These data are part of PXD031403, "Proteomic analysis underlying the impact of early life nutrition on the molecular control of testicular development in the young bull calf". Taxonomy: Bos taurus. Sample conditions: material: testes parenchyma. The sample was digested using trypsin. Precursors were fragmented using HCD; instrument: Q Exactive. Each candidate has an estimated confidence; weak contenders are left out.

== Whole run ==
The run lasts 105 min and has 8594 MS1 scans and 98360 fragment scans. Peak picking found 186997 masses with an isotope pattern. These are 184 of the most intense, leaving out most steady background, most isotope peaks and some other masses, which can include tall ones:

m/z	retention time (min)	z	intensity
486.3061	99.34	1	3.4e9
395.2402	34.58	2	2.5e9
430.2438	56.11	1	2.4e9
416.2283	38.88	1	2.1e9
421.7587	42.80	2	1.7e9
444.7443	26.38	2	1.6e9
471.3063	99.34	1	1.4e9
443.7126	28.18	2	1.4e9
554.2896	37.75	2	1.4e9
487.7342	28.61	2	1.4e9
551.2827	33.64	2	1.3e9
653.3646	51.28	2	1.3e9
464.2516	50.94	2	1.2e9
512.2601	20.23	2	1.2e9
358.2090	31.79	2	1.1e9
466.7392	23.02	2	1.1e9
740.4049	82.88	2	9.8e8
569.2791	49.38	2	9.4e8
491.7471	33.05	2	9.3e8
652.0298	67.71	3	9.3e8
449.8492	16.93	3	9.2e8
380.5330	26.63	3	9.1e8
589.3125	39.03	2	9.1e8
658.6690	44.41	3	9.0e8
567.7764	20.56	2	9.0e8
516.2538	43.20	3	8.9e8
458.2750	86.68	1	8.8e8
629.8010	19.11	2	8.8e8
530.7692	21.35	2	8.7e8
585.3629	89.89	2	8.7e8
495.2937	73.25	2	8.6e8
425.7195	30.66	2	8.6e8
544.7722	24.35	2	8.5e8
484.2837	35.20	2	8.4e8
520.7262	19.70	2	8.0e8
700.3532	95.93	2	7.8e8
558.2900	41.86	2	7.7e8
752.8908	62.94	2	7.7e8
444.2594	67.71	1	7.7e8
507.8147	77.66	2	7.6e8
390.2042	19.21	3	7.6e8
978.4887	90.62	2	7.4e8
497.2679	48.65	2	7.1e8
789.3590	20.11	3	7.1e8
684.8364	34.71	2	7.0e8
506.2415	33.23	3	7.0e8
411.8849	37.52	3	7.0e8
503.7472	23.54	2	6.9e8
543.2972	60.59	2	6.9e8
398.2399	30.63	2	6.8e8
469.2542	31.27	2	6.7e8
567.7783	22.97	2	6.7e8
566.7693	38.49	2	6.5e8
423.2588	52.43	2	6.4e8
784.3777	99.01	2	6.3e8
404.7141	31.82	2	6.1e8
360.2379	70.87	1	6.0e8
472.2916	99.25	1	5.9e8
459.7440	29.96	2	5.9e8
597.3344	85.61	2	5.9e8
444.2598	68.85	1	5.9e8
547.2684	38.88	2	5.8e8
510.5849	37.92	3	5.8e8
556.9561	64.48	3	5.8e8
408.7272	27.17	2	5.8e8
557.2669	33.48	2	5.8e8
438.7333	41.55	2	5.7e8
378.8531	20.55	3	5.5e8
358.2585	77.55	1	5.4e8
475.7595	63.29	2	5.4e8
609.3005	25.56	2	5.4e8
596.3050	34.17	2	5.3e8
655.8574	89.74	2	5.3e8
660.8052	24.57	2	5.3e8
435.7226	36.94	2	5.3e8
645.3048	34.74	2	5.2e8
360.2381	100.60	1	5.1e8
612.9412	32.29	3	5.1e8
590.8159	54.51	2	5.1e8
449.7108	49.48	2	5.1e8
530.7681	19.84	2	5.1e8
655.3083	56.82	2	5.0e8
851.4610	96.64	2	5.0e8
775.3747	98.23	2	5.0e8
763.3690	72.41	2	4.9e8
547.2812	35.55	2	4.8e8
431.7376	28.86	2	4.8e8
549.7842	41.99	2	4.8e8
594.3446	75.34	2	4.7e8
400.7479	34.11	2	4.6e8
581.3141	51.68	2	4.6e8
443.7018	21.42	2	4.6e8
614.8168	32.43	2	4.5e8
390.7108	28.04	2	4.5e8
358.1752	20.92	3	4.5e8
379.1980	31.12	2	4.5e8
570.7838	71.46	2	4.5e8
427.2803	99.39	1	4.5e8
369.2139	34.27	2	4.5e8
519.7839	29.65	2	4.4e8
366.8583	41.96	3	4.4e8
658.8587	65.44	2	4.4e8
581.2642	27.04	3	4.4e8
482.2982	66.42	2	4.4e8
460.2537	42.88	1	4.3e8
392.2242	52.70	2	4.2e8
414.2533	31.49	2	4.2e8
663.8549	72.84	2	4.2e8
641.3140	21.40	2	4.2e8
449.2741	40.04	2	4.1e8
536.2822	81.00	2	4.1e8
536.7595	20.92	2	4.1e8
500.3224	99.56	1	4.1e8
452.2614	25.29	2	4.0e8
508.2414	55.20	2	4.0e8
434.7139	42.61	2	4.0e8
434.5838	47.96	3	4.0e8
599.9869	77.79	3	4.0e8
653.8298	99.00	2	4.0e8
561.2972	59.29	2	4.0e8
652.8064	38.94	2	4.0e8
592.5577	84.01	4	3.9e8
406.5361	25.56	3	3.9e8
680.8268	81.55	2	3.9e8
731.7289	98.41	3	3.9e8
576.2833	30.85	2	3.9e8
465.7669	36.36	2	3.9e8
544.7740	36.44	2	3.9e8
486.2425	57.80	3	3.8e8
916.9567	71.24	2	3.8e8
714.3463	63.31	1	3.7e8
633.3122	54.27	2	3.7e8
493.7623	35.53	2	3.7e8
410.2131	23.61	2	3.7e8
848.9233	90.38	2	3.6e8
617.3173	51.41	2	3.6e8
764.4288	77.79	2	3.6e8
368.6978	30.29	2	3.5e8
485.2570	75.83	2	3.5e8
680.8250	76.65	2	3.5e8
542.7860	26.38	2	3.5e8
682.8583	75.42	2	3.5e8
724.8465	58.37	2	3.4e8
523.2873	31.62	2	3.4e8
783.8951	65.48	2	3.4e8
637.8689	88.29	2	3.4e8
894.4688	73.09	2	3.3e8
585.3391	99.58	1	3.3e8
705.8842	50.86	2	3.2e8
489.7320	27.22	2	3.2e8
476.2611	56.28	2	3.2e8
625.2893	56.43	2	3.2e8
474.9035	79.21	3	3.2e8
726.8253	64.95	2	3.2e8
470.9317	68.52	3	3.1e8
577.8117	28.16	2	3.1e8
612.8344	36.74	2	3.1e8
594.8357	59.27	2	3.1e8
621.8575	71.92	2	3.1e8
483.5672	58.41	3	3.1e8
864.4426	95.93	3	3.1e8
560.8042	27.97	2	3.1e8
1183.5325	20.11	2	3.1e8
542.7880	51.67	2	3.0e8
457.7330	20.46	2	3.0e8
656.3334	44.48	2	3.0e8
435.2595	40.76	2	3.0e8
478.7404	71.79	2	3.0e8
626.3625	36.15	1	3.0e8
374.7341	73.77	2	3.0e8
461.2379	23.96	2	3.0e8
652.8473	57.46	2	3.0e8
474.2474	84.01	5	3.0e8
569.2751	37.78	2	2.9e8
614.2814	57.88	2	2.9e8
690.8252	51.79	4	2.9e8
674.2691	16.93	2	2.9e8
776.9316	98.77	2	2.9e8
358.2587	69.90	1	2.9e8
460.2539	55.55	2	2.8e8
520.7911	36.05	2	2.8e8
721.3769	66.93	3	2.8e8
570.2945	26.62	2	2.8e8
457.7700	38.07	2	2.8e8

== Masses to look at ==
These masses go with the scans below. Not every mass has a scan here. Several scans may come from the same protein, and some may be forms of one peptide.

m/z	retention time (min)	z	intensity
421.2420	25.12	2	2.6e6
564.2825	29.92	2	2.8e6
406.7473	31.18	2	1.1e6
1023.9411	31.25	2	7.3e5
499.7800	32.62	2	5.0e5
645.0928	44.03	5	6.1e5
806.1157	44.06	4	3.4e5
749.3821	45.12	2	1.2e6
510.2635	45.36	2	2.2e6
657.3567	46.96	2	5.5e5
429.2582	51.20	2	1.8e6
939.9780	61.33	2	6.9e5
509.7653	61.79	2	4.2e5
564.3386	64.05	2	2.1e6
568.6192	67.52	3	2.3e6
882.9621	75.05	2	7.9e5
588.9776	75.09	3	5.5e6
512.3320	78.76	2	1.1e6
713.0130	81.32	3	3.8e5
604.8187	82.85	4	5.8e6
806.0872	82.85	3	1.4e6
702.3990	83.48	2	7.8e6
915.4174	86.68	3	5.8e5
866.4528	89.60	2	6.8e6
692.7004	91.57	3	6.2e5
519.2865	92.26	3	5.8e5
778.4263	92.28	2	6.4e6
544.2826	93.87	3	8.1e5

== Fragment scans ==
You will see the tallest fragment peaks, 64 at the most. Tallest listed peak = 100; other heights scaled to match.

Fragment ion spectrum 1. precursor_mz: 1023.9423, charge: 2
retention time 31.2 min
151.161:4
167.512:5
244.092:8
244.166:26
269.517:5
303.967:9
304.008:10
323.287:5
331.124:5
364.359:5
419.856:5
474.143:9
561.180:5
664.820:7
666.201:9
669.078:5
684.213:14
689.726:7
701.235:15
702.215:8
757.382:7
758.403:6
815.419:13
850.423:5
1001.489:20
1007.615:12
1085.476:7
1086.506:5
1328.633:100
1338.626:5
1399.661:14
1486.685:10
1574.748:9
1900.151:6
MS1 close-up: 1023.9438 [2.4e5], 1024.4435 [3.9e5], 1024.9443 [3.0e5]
Top hit: DDNESSAPTEGEGGSELQPK (0.90)
Source protein: Telomeric repeat-binding factor 2 (TERF2, A0AAA9SI19)
Labelled peaks: 244.09 (internal NE) | 244.17 (y2) | 331.12 (internal NES) | 474.14 (b4) | 561.18 (b5) | 664.82 (y13++) | 701.24 (b7-H2O) | 702.22 (b7-NH3) | 758.40 (y7) | 815.42 (y8) | 1001.49 (y10) | 1328.63 (y13) | 1399.66 (y14) | 1486.69 (y15)

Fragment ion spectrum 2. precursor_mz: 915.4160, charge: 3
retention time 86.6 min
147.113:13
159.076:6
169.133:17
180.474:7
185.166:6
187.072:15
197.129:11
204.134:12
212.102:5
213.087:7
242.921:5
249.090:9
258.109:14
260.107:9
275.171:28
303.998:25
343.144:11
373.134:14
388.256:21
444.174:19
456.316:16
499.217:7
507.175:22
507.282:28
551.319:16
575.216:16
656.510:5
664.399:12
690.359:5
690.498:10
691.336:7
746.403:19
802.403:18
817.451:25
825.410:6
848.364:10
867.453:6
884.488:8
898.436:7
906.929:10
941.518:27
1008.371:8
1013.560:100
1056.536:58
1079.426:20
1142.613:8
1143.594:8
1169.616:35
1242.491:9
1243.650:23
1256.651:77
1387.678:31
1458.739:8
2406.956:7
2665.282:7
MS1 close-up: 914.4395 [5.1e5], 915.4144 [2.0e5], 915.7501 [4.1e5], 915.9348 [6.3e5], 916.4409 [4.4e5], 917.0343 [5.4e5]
Top hit: M(+15.99)TEEPLMC(+57.02)AYC(+57.02)VTEPVAGSDVAGIK (0.99)
Source protein: Medium-chain specific acyl-CoA dehydrogenase, mitochondrial (ACADM, Q3SZB4)
Labelled peaks: 147.11 (y1) | 249.09 (b2) | 388.26 (y4) | 507.18 (b4) | 507.28 (y11++) | 746.40 (y8) | 817.45 (y9) | 848.36 (b7) | 1008.37 (b8) | 1013.56 (y11) | 1079.43 (b9) | 1142.61 (y12) | 1242.49 (b10) | 1243.65 (y13)
Probably co-isolated: GEADAMSLDGGYLYIAGK/2 at m/z 915.94, with 187.07 (b2) | 204.13 (y2) | 258.11 (b3) | 275.17 (y3) | 373.13 (b4) | 444.17 (b5) | 551.32 (y5) | 575.22 (b6) | 664.40 (y6) | 884.49 (y8) | 1056.54 (y10) | 1169.62 (y11) | 1256.65 (y12) | 1458.74 (y14)

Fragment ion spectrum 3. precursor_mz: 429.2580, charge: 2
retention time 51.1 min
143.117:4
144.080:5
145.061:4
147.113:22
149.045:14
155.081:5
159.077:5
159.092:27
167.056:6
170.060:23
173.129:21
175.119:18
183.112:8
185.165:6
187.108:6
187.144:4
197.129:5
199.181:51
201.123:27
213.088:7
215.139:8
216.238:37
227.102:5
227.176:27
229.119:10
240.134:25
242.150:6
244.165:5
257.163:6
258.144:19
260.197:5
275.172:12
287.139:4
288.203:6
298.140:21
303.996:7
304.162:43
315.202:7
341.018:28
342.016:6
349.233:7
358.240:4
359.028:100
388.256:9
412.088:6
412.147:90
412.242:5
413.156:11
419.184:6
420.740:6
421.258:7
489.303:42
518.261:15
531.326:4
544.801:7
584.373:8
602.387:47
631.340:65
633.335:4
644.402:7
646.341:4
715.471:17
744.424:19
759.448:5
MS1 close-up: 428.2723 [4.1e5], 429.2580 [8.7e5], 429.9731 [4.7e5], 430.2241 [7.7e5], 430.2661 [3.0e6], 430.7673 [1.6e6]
Top hit: ILLVDER (0.95)
Source protein: CCR4-NOT transcription complex subunit 1 (CNOT1, F1MHU9)
Labelled peaks: 175.12 (y1) | 199.18 (a2) | 227.18 (b2) | 287.14 (y2-NH3) | 304.16 (y2) | 419.18 (y3) | 420.74 (prec-NH3++) | 518.26 (y4) | 631.34 (y5) | 744.42 (y6)

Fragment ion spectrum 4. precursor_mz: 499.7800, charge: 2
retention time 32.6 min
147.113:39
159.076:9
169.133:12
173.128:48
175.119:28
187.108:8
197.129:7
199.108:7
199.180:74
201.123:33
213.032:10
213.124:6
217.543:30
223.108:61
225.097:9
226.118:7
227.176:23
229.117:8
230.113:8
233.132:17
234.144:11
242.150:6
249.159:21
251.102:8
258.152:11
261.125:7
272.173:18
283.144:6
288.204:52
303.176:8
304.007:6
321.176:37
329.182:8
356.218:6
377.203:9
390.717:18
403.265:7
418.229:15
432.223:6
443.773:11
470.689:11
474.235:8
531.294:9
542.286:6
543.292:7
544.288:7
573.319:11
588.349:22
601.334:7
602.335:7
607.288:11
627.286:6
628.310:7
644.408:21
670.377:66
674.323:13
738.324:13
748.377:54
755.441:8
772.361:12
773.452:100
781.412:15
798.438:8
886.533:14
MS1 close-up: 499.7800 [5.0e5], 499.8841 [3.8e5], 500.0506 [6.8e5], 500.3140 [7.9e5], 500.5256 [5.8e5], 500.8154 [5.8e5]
Top hit: SLQPPVTEK (0.98)
Source protein: Nuclear pore complex protein Nup214 (NUP214, F1MH31)
Labelled peaks: 147.11 (y1) | 173.13 (a2) | 201.12 (b2) | 329.18 (b3) | 377.20 (y3) | 390.72 (y7-H2O++) | 573.32 (y5) | 670.38 (y6) | 781.41 (y7-NH3) | 798.44 (y7)

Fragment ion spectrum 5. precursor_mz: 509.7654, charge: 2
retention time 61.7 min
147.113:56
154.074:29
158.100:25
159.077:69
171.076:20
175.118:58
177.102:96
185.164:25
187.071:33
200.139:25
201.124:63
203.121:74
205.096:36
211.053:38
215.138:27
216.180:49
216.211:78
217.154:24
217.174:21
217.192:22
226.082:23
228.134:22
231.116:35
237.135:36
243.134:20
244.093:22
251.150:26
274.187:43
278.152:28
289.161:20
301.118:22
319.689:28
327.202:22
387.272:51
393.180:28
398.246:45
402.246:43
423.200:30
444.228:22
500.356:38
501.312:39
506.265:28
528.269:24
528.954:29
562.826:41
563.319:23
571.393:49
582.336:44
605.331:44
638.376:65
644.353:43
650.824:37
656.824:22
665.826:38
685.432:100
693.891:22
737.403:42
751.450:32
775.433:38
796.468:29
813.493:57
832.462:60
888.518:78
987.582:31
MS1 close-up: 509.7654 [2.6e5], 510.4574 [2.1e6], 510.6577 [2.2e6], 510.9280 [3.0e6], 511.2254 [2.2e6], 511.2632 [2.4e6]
Top hit: DAGGLVIDMK (0.99)
Source protein: Nuclear pore complex protein Nup214 (NUP214, F1MH31)
Labelled peaks: 147.11 (y1) | 159.08 (a2) | 187.07 (b2) | 226.08 (b3-H2O) | 244.09 (b3) | 278.15 (y2) | 301.12 (b4) | 393.18 (y3) | 506.27 (y4) | 605.33 (y5) | 775.43 (y7) | 832.46 (y8)

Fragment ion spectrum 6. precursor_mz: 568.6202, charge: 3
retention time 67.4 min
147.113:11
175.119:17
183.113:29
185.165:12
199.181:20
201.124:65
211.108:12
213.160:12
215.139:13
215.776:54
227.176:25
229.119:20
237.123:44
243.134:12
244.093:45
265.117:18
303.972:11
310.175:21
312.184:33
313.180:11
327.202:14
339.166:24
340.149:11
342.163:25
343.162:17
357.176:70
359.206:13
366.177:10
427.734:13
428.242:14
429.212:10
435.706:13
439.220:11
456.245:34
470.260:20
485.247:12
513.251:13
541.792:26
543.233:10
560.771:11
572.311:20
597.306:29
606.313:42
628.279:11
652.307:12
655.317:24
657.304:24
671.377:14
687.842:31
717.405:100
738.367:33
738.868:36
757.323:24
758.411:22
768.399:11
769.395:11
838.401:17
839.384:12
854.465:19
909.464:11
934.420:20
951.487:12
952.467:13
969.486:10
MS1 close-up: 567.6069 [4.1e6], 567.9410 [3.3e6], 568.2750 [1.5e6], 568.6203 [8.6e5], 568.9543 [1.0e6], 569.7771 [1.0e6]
Top hit: EVTYELDHPGFQIR (0.99)
Source protein: CCR4-NOT transcription complex subunit 1 (CNOT1, F1MHU9)
Labelled peaks: 175.12 (y1) | 201.12 (a2) | 211.11 (b2-H2O) | 229.12 (b2) | 359.21 (y6++) | 366.18 (internal LDH) | 427.73 (y7++) | 485.25 (y8++) | 541.79 (y9++) | 597.31 (y10-H2O++) | 606.31 (y10++) | 687.84 (y11++) | 717.41 (y6) | 738.37 (y12++) | 738.87 (y12++ isotope) | 854.47 (y7) | 951.49 (y8-H2O) | 952.47 (y8-NH3) | 969.49 (y8)

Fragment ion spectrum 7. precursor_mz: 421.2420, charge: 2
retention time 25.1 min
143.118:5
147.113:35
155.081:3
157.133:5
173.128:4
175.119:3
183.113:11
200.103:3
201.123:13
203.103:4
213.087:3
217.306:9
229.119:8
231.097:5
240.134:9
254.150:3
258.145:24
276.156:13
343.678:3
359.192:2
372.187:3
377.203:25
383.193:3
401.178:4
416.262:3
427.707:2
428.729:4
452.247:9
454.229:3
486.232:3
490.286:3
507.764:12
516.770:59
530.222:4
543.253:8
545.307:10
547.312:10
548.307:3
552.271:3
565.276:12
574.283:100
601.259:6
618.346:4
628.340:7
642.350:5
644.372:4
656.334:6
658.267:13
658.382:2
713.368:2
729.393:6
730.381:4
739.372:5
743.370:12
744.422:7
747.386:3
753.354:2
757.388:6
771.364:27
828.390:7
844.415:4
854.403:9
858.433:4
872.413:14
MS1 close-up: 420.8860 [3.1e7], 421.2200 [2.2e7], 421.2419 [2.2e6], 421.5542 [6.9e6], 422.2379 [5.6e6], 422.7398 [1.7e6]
Top hit: PGVEAIQK (0.80); or something unlisted (0.20)
Source protein: NADH-ubiquinone oxidoreductase 75 kDa subunit, mitochondrial (NDUFS1, P15690), if the peptide is right
Labelled peaks: 147.11 (y1) | 155.08 (b2) | 254.15 (b3) | 258.15 (y2-NH3) | 383.19 (b4) | 454.23 (b5) | 744.42 (y7)

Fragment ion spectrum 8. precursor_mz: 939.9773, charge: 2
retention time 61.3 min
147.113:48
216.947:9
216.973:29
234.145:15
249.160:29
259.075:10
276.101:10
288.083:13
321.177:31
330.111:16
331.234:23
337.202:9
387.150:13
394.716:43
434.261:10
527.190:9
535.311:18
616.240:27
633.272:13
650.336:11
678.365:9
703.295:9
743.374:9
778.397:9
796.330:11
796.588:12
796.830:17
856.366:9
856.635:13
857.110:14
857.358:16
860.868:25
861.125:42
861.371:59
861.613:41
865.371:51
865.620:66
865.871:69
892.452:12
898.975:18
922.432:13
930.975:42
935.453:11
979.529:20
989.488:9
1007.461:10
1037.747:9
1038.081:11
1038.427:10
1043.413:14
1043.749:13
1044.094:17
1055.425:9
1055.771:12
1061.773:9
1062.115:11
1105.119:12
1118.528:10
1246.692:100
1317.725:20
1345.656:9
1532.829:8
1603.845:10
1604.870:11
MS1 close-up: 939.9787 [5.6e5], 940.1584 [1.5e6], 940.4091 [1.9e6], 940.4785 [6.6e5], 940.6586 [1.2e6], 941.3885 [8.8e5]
Top hit: QM(+15.99)ASQAPAVSTLTESTLK (0.90)
Source protein: Nuclear pore complex protein Nup214 (NUP214, F1MH31)
Labelled peaks: 147.11 (y1) | 259.08 (b2-NH3) | 276.10 (b2) | 330.11 (b3-NH3) | 616.24 (b6-NH3) | 633.27 (b6) | 678.37 (y6) | 930.98 (prec-H2O++) | 979.53 (y9) | 1246.69 (y12) | 1317.73 (y13) | 1532.83 (y15) | 1603.85 (y16)

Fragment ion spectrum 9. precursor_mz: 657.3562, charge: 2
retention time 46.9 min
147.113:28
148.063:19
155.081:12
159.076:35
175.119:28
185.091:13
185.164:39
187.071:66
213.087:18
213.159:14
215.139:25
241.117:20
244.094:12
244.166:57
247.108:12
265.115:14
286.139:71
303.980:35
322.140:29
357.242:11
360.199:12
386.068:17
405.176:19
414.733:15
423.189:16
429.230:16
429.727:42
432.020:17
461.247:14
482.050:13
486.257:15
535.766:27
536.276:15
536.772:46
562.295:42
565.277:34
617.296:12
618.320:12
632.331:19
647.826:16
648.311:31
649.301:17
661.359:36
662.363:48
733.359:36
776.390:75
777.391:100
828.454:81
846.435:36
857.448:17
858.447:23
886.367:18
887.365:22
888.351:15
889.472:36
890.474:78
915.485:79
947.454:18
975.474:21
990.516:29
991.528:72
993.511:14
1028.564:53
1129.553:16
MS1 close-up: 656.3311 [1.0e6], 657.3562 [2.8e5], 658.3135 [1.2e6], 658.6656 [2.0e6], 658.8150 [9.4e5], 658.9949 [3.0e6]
Top hit: DAVLSPVNANVSK (0.99)
Source protein: Multiple PDZ domain protein (MPDZ, A0A3Q1LKW6)
Labelled peaks: 147.11 (y1) | 159.08 (a2) | 187.07 (b2) | 286.14 (b3) | 414.73 (y8++) | 486.26 (b5) | 632.33 (y6) | 828.45 (y8) | 915.49 (y9) | 1028.56 (y10)
Probably co-isolated: GEGPELDM(+15.99)NLPK/2 at m/z 658.31, with 244.09 (b3) | 244.17 (y2) | 846.44 (y7) | 975.47 (y8) | 1129.55 (y10)

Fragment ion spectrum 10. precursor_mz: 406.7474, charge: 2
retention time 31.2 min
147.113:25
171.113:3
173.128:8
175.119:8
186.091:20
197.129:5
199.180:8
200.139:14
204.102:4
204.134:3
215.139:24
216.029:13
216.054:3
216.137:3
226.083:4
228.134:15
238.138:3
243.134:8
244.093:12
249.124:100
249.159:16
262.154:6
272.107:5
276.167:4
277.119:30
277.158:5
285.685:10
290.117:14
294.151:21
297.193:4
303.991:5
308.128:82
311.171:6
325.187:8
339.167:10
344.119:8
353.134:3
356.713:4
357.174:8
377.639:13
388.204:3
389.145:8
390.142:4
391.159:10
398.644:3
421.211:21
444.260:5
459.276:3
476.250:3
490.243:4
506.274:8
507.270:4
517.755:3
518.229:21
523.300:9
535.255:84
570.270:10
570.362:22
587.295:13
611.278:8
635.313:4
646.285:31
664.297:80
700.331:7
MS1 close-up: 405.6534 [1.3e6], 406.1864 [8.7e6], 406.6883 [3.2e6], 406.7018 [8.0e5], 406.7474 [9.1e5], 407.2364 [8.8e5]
Top hit: LEPAGVVK (0.70); or something unlisted (0.30)
Source protein: Coagulation factor XII (F12, P98140), if the peptide is right
Labelled peaks: 147.11 (y1) | 215.14 (a2) | 243.13 (b2) | 285.69 (y6++) | 570.36 (y6)

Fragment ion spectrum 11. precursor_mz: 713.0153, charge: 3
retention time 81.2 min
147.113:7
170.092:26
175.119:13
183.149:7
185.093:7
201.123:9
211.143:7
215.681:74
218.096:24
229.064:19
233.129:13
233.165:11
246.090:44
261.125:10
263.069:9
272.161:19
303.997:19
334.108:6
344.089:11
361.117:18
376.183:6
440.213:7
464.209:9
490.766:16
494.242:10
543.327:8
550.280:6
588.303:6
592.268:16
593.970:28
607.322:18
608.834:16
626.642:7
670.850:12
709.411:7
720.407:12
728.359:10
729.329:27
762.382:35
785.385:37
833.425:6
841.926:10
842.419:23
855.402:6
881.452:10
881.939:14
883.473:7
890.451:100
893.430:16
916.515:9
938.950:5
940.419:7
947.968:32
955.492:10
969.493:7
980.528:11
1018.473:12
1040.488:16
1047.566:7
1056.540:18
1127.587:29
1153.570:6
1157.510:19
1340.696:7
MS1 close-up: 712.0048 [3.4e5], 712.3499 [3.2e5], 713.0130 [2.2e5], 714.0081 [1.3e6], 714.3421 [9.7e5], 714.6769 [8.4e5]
Top hit: FLESHLDDAEPYLLTM(+15.99)AR (0.99)
Source protein: Telomeric repeat-binding factor 2 (TERF2, A0AAA9SI19)
Labelled peaks: 175.12 (y1) | 233.17 (a2) | 490.77 (y8++) | 494.24 (y4) | 543.33 (y5-CH4SO) | 607.32 (y5) | 720.41 (y6) | 762.38 (y13++) | 842.42 (b7) | 883.47 (y7) | 938.95 (y16++) | 980.53 (y8) | 1157.51 (b10)
Probably co-isolated: NMDPLNDNVATLLHQSSDR/3 at m/z 714.01, with 246.09 (b2) | 361.12 (b3) | 464.21 (y4) | 592.27 (y5) | 729.33 (y6) | 955.49 (y8) | 1056.54 (y9) | 1127.59 (y10) | 1340.70 (y12)

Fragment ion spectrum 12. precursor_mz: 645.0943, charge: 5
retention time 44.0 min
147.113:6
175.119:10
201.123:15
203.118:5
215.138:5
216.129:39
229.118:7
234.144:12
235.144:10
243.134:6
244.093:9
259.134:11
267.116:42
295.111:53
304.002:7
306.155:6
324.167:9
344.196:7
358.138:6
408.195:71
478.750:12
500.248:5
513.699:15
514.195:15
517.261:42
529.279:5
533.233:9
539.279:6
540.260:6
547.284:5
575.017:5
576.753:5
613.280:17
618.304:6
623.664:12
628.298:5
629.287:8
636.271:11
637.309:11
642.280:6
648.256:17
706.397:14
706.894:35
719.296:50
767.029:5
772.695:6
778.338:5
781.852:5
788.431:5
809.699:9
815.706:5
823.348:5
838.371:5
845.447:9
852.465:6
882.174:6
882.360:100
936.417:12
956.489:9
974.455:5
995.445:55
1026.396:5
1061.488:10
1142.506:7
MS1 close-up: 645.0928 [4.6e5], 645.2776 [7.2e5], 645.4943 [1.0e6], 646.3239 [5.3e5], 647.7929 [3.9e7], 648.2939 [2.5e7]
Top hit: VSHITFAHEVGHNFGSPHDSGTEC(+57.02)TPGESK (0.90)
Source protein: Disintegrin and metalloproteinase domain-containing protein 10 (ADAM10, Q10741)
Labelled peaks: 147.11 (y1) | 234.14 (y2) | 259.13 (y5++) | 306.16 (b3-H2O) | 324.17 (b3) | 517.26 (y5) | 533.23 (y10++) | 576.75 (y11++) | 618.30 (y6) | 636.27 (y18+++) | 778.34 (y7) | 823.35 (y16++)
Probably co-isolated: M(+15.99)FLYADNEDR/2 at m/z 645.28, with 175.12 (y1) | 295.11 (b2) | 408.20 (b3) | 648.26 (y5) | 719.30 (y6) | 882.36 (y7) | 995.45 (y8) | 1142.51 (y9)

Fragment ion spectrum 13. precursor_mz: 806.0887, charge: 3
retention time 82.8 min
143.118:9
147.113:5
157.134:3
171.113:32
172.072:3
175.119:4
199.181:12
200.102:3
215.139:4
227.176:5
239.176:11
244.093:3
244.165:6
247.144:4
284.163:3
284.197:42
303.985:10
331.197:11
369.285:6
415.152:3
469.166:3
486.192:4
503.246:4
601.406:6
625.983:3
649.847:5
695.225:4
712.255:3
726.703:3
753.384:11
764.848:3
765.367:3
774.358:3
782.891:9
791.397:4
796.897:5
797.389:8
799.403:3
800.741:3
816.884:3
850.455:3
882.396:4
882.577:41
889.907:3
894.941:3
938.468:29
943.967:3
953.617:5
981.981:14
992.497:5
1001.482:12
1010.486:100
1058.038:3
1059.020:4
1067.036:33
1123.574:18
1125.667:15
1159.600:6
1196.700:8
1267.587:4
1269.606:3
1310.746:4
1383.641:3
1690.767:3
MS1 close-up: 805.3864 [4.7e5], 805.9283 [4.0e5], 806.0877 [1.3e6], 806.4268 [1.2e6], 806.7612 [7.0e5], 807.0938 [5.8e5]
Top hit: VALIGSPVDLTYRYDHLGDSPK (0.99)
Source protein: NADH-ubiquinone oxidoreductase 75 kDa subunit, mitochondrial (NDUFS1, P15690)
Labelled peaks: 143.12 (a2) | 147.11 (y1) | 171.11 (b2) | 199.18 (internal LI-CO) | 215.14 (internal LT) | 227.18 (internal LI) | 244.17 (y2) | 284.20 (b3) | 331.20 (y3) | 503.25 (y5) | 753.38 (y7) | 782.89 (y13++) | 938.47 (y16++) | 981.98 (y17++) | 1001.48 (y18-H2O++) | 1010.49 (y18++) | 1058.04 (y19-H2O++) | 1067.04 (y19++) | 1123.57 (y20++)

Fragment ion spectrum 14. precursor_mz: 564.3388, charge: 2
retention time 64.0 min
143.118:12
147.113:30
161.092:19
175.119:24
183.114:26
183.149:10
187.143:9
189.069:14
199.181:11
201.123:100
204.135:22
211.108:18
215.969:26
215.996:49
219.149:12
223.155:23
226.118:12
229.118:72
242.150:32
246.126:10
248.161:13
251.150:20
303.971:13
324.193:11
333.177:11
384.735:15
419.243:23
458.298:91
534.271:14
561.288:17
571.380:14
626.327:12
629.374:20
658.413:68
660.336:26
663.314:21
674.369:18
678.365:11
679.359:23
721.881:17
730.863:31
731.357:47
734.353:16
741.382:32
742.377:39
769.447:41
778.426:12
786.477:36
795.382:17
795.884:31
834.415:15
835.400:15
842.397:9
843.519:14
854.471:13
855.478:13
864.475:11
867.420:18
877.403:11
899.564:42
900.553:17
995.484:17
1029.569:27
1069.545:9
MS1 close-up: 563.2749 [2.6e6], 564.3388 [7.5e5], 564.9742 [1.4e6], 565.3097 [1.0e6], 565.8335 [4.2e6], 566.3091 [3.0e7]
Top hit: EVLQSLPLTK (0.99)
Source protein: Signal transducer and activator of transcription (STAT2, E1B8Z4)
Labelled peaks: 147.11 (y1) | 201.12 (a2) | 211.11 (b2-H2O) | 229.12 (b2) | 248.16 (y2) | 324.19 (b3-H2O) | 384.74 (y7-H2O++) | 458.30 (y4) | 571.38 (y5) | 658.41 (y6) | 769.45 (y7-NH3) | 786.48 (y7) | 899.56 (y8)

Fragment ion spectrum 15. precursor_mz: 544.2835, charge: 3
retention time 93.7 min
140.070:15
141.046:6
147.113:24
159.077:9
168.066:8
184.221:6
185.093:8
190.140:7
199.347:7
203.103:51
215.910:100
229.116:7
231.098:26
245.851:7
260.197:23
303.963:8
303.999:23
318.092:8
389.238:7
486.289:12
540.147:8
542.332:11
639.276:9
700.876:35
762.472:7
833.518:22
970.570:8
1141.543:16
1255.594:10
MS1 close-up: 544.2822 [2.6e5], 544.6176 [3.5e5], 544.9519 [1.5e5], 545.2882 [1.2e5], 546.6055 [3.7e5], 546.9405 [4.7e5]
Top hit: TESDDLHAFLLEIK (0.99)
Source protein: Nuclear pore complex protein Nup214 (NUP214, F1MH31)
Labelled peaks: 147.11 (y1) | 203.10 (a2) | 229.12 (internal DL) | 231.10 (b2) | 260.20 (y2) | 318.09 (internal SDD) | 389.24 (y3) | 542.33 (y9++) | 700.88 (y12++) | 762.47 (y6) | 833.52 (y7) | 970.57 (y8)

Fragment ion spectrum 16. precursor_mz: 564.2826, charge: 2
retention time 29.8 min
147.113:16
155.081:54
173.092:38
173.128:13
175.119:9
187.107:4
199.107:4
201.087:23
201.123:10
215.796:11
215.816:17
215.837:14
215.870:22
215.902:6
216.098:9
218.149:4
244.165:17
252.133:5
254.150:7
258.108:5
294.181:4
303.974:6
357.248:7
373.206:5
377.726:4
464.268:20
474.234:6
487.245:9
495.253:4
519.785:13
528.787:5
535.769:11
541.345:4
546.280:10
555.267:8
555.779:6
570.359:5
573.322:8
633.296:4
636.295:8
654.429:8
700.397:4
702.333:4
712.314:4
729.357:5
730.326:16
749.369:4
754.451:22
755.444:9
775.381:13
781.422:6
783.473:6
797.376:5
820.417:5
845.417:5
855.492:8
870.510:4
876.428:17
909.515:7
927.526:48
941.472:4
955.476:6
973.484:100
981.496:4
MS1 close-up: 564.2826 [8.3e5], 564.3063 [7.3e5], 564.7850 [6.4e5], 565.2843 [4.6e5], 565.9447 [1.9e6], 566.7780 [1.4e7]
Top hit: GPPTSDSELPK (0.99)
Source protein: Heat shock 70 kDa protein 13 (HSPA13, Q2TBX4)
Labelled peaks: 147.11 (y1) | 155.08 (b2) | 244.17 (y2) | 252.13 (b3) | 357.25 (y3) | 487.25 (y9++) | 535.77 (y10++) | 573.32 (y5) | 775.38 (y7) | 876.43 (y8) | 955.48 (y9-H2O) | 973.48 (y9)

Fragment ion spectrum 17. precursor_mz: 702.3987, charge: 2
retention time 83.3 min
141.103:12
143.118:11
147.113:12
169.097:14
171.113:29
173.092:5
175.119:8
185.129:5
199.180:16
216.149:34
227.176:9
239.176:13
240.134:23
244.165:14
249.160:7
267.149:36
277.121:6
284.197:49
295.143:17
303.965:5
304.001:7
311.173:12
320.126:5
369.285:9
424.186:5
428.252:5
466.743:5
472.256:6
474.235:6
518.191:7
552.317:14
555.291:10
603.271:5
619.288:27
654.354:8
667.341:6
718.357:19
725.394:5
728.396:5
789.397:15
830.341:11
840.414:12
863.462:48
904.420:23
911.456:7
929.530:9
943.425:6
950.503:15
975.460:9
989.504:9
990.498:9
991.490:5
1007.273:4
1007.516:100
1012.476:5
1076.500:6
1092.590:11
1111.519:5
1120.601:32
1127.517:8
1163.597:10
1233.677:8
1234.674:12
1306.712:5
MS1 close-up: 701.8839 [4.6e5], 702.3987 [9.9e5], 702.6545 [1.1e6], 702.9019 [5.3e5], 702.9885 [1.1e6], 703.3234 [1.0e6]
Top hit: VALIGSPVDLTYR (0.99)
Source protein: NADH-ubiquinone oxidoreductase 75 kDa subunit, mitochondrial (NDUFS1, P15690)
Labelled peaks: 143.12 (a2) | 171.11 (b2) | 175.12 (y1) | 284.20 (b3) | 466.74 (y8-H2O++) | 552.32 (y4) | 667.34 (y5) | 863.46 (y7) | 989.50 (y9-H2O) | 990.50 (y9-H2O isotope) | 1007.52 (y9) | 1120.60 (y10) | 1233.68 (y11)

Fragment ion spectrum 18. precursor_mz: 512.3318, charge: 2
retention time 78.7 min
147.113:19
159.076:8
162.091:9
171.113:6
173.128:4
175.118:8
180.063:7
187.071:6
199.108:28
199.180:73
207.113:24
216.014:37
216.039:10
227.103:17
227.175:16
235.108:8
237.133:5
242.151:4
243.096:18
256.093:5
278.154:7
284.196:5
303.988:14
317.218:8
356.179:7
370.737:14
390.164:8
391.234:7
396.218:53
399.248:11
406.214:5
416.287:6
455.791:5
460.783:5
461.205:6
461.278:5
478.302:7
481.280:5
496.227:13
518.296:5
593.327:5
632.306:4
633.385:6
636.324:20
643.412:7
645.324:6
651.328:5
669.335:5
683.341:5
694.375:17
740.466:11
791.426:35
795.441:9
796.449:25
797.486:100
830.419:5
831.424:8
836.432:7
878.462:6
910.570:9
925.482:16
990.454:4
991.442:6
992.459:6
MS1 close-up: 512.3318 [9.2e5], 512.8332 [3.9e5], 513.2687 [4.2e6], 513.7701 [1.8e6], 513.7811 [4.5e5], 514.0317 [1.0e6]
Top hit: LLGPNLVGLK (0.99)
Source protein: Mesothelin (MSLN, A6QP39)
Labelled peaks: 147.11 (y1) | 199.18 (a2) | 227.18 (b2) | 284.20 (b3) | 317.22 (y3) | 370.74 (y7++) | 399.25 (y8++) | 416.29 (y4) | 455.79 (y9++) | 481.28 (internal PNLVG) | 643.41 (y6) | 740.47 (y7) | 797.49 (y8) | 910.57 (y9)
Probably co-isolated: FSPTDFLAK/2 at m/z 513.27, with 235.11 (b2) | 478.30 (y4) | 593.33 (y5) | 694.38 (y6) | 791.43 (y7) | 878.46 (y8)

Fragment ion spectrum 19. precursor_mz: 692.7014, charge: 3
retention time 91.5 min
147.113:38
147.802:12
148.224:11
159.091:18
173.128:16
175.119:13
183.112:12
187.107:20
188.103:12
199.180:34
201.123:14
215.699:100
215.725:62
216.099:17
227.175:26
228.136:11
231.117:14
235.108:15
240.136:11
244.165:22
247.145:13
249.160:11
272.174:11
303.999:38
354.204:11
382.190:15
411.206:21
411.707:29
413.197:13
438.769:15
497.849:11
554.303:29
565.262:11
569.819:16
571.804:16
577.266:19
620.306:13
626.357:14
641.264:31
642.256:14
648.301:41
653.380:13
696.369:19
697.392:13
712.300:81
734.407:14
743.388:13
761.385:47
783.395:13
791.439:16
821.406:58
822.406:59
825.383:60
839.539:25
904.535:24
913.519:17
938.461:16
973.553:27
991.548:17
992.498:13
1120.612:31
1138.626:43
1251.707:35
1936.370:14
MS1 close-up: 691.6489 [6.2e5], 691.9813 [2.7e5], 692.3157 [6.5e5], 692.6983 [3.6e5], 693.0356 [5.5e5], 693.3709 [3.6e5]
Top hit: LLIEHQGISFLLAEM(+15.99)AM(+15.99)K (0.99)
Source protein: Medium-chain specific acyl-CoA dehydrogenase, mitochondrial (ACADM, Q3SZB4)
Labelled peaks: 147.11 (y1) | 199.18 (a2) | 227.18 (b2) | 413.20 (y7++) | 569.82 (b10++) | 577.27 (y5-CH4SO) | 626.36 (b11++) | 641.26 (y5) | 648.30 (y6-CH4SO) | 712.30 (y6) | 761.39 (y7-CH4SO) | 791.44 (b7) | 825.38 (y7) | 904.54 (b8) | 938.46 (y8) | 973.55 (b9-H2O) | 991.55 (b9) | 1120.61 (b10-H2O) | 1138.63 (b10) | 1251.71 (b11)

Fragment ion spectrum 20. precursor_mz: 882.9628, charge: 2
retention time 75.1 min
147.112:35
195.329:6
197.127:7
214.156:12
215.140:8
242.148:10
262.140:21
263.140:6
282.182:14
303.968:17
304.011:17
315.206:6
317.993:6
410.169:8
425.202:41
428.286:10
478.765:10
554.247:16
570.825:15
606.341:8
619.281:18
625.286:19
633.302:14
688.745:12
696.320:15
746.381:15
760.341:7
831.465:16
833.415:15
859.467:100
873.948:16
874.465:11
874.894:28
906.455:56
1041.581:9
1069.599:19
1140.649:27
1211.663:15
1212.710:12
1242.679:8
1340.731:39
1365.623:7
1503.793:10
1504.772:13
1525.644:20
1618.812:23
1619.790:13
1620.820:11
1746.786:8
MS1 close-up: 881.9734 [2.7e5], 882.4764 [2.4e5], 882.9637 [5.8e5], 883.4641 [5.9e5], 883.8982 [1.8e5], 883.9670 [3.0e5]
Top hit: FAREEIIPLAAEYDK (0.99)
Source protein: Medium-chain specific acyl-CoA dehydrogenase, mitochondrial (ACADM, Q3SZB4)
Labelled peaks: 147.11 (y1) | 262.14 (y2) | 282.18 (internal PLA) | 425.20 (y3) | 478.77 (b8++) | 554.25 (y4) | 570.83 (b10++) | 606.34 (b11++) | 625.29 (y5) | 633.30 (b5) | 696.32 (y6) | 746.38 (b6) | 859.47 (b7) | 873.95 (prec-H2O++) | 874.47 (prec-NH3++) | 906.46 (y8) | 1069.60 (b9) | 1140.65 (b10) | 1211.66 (b11) | 1340.73 (b12) | 1503.79 (b13) | 1618.81 (b14)

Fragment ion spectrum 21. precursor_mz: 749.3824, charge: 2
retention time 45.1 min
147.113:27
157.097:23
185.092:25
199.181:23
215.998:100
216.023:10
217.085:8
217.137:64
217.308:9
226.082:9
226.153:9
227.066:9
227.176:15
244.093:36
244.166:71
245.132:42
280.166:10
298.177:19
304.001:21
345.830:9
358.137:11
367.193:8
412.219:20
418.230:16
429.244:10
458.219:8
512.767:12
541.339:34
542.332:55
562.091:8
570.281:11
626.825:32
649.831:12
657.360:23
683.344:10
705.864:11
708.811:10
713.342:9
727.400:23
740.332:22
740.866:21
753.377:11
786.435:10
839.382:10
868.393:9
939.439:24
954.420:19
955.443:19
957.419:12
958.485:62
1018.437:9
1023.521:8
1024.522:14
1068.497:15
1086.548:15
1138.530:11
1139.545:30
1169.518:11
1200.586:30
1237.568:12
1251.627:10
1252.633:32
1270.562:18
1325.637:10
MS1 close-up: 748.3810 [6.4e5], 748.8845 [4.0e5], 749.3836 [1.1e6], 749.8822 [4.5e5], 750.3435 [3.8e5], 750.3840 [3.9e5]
Top hit: SPLNQGDSSAPSLPK (0.99)
Source protein: histone acetyltransferase (CREBBP, F1MD32)
Labelled peaks: 147.11 (y1) | 157.10 (a2) | 185.09 (b2) | 226.15 (y2-H2O) | 244.17 (y2) | 280.17 (b3-H2O) | 298.18 (b3) | 412.22 (b4) | 541.34 (y5) | 705.86 (y14++) | 740.87 (prec-NH3++) | 786.44 (y8) | 957.42 (b10) | 958.49 (y10) | 1086.55 (y11) | 1200.59 (y12) | 1237.57 (b13-NH3)

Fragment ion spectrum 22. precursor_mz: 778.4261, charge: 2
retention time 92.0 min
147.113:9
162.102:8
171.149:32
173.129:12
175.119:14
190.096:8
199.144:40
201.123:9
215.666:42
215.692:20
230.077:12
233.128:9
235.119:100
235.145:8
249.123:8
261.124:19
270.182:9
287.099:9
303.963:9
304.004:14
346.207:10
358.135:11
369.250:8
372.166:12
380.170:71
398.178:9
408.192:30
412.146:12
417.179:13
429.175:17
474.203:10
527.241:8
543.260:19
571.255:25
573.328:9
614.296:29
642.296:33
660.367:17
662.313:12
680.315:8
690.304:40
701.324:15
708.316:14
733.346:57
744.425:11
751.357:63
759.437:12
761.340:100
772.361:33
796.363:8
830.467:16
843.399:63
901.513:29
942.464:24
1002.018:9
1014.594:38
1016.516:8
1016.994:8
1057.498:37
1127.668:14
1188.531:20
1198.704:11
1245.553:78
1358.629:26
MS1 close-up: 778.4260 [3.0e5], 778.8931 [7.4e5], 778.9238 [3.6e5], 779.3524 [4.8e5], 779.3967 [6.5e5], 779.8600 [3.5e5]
Top hit: NDGAAILAAVSNIAQK (0.99)
Source protein: NADH-ubiquinone oxidoreductase 75 kDa subunit, mitochondrial (NDUFS1, P15690)
Labelled peaks: 147.11 (y1) | 230.08 (b2) | 287.10 (b3) | 346.21 (y3) | 358.14 (b4) | 412.15 (b5-NH3) | 429.18 (b5) | 573.33 (y5) | 660.37 (y6) | 759.44 (y7) | 830.47 (y8) | 901.51 (y9) | 1014.59 (y10) | 1127.67 (y11) | 1198.70 (y12)
Probably co-isolated: VVIGMDVAASEFYR/2 at m/z 778.89, with 175.12 (y1) | 199.14 (b2) | 369.25 (b4) | 614.30 (y4) | 701.32 (y5) | 772.36 (y6) | 843.40 (y7) | 942.46 (y8) | 1057.50 (y9) | 1188.53 (y10) | 1245.55 (y11)

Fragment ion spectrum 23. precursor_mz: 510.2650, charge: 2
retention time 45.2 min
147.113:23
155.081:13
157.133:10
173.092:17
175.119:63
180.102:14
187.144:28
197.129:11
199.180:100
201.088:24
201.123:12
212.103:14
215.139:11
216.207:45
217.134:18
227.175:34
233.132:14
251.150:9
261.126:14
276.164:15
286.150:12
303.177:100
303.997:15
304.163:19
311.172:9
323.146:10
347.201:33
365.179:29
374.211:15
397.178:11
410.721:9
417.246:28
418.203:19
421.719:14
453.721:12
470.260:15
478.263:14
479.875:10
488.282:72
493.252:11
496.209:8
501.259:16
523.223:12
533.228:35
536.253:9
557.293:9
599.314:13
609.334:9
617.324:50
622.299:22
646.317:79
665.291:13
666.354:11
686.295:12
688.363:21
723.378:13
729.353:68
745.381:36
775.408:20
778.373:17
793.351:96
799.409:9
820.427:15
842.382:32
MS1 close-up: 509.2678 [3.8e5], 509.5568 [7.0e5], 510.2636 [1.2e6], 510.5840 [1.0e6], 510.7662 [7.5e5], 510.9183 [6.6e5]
Top hit: LLM(+15.99)LDDQR (0.99)
Source protein: Lysosomal acid glucosylceramidase (GBA1, Q2KHZ8)
Labelled peaks: 175.12 (y1) | 199.18 (a2) | 227.18 (b2) | 286.15 (y2-NH3) | 303.18 (y2) | 365.18 (y6-CH4SO++) | 374.21 (b3) | 397.18 (y6++) | 418.20 (y3) | 421.72 (y7-CH4SO++) | 453.72 (y7++) | 478.26 (prec-CH4SO++) | 501.26 (prec-H2O++) | 533.23 (y4) | 646.32 (y5) | 729.35 (y6-CH4SO) | 793.35 (y6)
Probably co-isolated: VGGHAAEYGAEALER/3 at m/z 510.58, with 304.16 (y2) | 417.25 (y3) | 488.28 (y4) | 493.25 (b6) | 617.32 (y5) | 688.36 (y6) | 745.38 (y7) | 842.38 (b9)

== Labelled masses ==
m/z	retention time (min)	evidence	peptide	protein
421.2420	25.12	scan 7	PGVEAIQK (uncertain)	NDUFS1, if the peptide is right
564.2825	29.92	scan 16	GPPTSDSELPK	HSPA13
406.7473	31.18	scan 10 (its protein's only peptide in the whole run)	LEPAGVVK (uncertain)	F12, if the peptide is right (rests on one peptide)
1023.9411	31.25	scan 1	DDNESSAPTEGEGGSELQPK	TERF2
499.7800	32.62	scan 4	SLQPPVTEK	NUP214
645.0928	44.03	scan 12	VSHITFAHEVGHNFGSPHDSGTEC(+57.02)TPGESK	ADAM10
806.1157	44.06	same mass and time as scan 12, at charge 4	VSHITFAHEVGHNFGSPHDSGTEC(+57.02)TPGESK	ADAM10
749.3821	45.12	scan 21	SPLNQGDSSAPSLPK	CREBBP
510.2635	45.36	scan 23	LLM(+15.99)LDDQR	GBA1
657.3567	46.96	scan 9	DAVLSPVNANVSK	MPDZ
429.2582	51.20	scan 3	ILLVDER	CNOT1
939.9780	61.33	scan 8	QM(+15.99)ASQAPAVSTLTESTLK	NUP214
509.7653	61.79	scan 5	DAGGLVIDMK	NUP214
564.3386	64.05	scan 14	EVLQSLPLTK	STAT2
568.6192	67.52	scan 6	EVTYELDHPGFQIR	CNOT1
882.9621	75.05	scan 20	FAREEIIPLAAEYDK	ACADM
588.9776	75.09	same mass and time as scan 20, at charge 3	FAREEIIPLAAEYDK	ACADM
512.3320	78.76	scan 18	LLGPNLVGLK	MSLN
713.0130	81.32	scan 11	FLESHLDDAEPYLLTM(+15.99)AR	TERF2
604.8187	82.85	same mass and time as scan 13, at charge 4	VALIGSPVDLTYRYDHLGDSPK	NDUFS1
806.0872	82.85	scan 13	VALIGSPVDLTYRYDHLGDSPK	NDUFS1
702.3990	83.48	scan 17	VALIGSPVDLTYR	NDUFS1
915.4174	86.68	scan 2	M(+15.99)TEEPLMC(+57.02)AYC(+57.02)VTEPVAGSDVAGIK	ACADM
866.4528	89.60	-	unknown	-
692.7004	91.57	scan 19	LLIEHQGISFLLAEM(+15.99)AM(+15.99)K	ACADM
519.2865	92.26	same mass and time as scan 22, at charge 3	NDGAAILAAVSNIAQK	NDUFS1
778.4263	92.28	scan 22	NDGAAILAAVSNIAQK	NDUFS1
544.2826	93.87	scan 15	TESDDLHAFLLEIK	NUP214

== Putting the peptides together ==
- Scans 1 and 11: 2 peptides of Telomeric repeat-binding factor 2 (TERF2, A0AAA9SI19). These scans cover residues 306-323 and 417-436 of its 583 residues.
- Scans 2, 19 and 20: 3 peptides of Medium-chain specific acyl-CoA dehydrogenase, mitochondrial (ACADM, Q3SZB4). These scans cover residues 55-69, 149-173 and 312-329 of its 421 residues.
- Scans 3 and 6: 2 peptides of CCR4-NOT transcription complex subunit 1 (CNOT1, F1MHU9). These scans cover residues 356-369 and 1768-1774 of its 2383 residues.
- Scans 4, 5, 8 and 15: 4 peptides of Nuclear pore complex protein Nup214 (NUP214, F1MH31). These scans cover residues 199-208, 729-737, 788-801 and 1145-1162 of its 2141 residues.
- Scans 13, 17 and 22: 3 peptides of NADH-ubiquinone oxidoreductase 75 kDa subunit, mitochondrial (NDUFS1, P15690). These scans cover residues 429-450 and 484-499 of its 727 residues. Scan 7 may belong here too.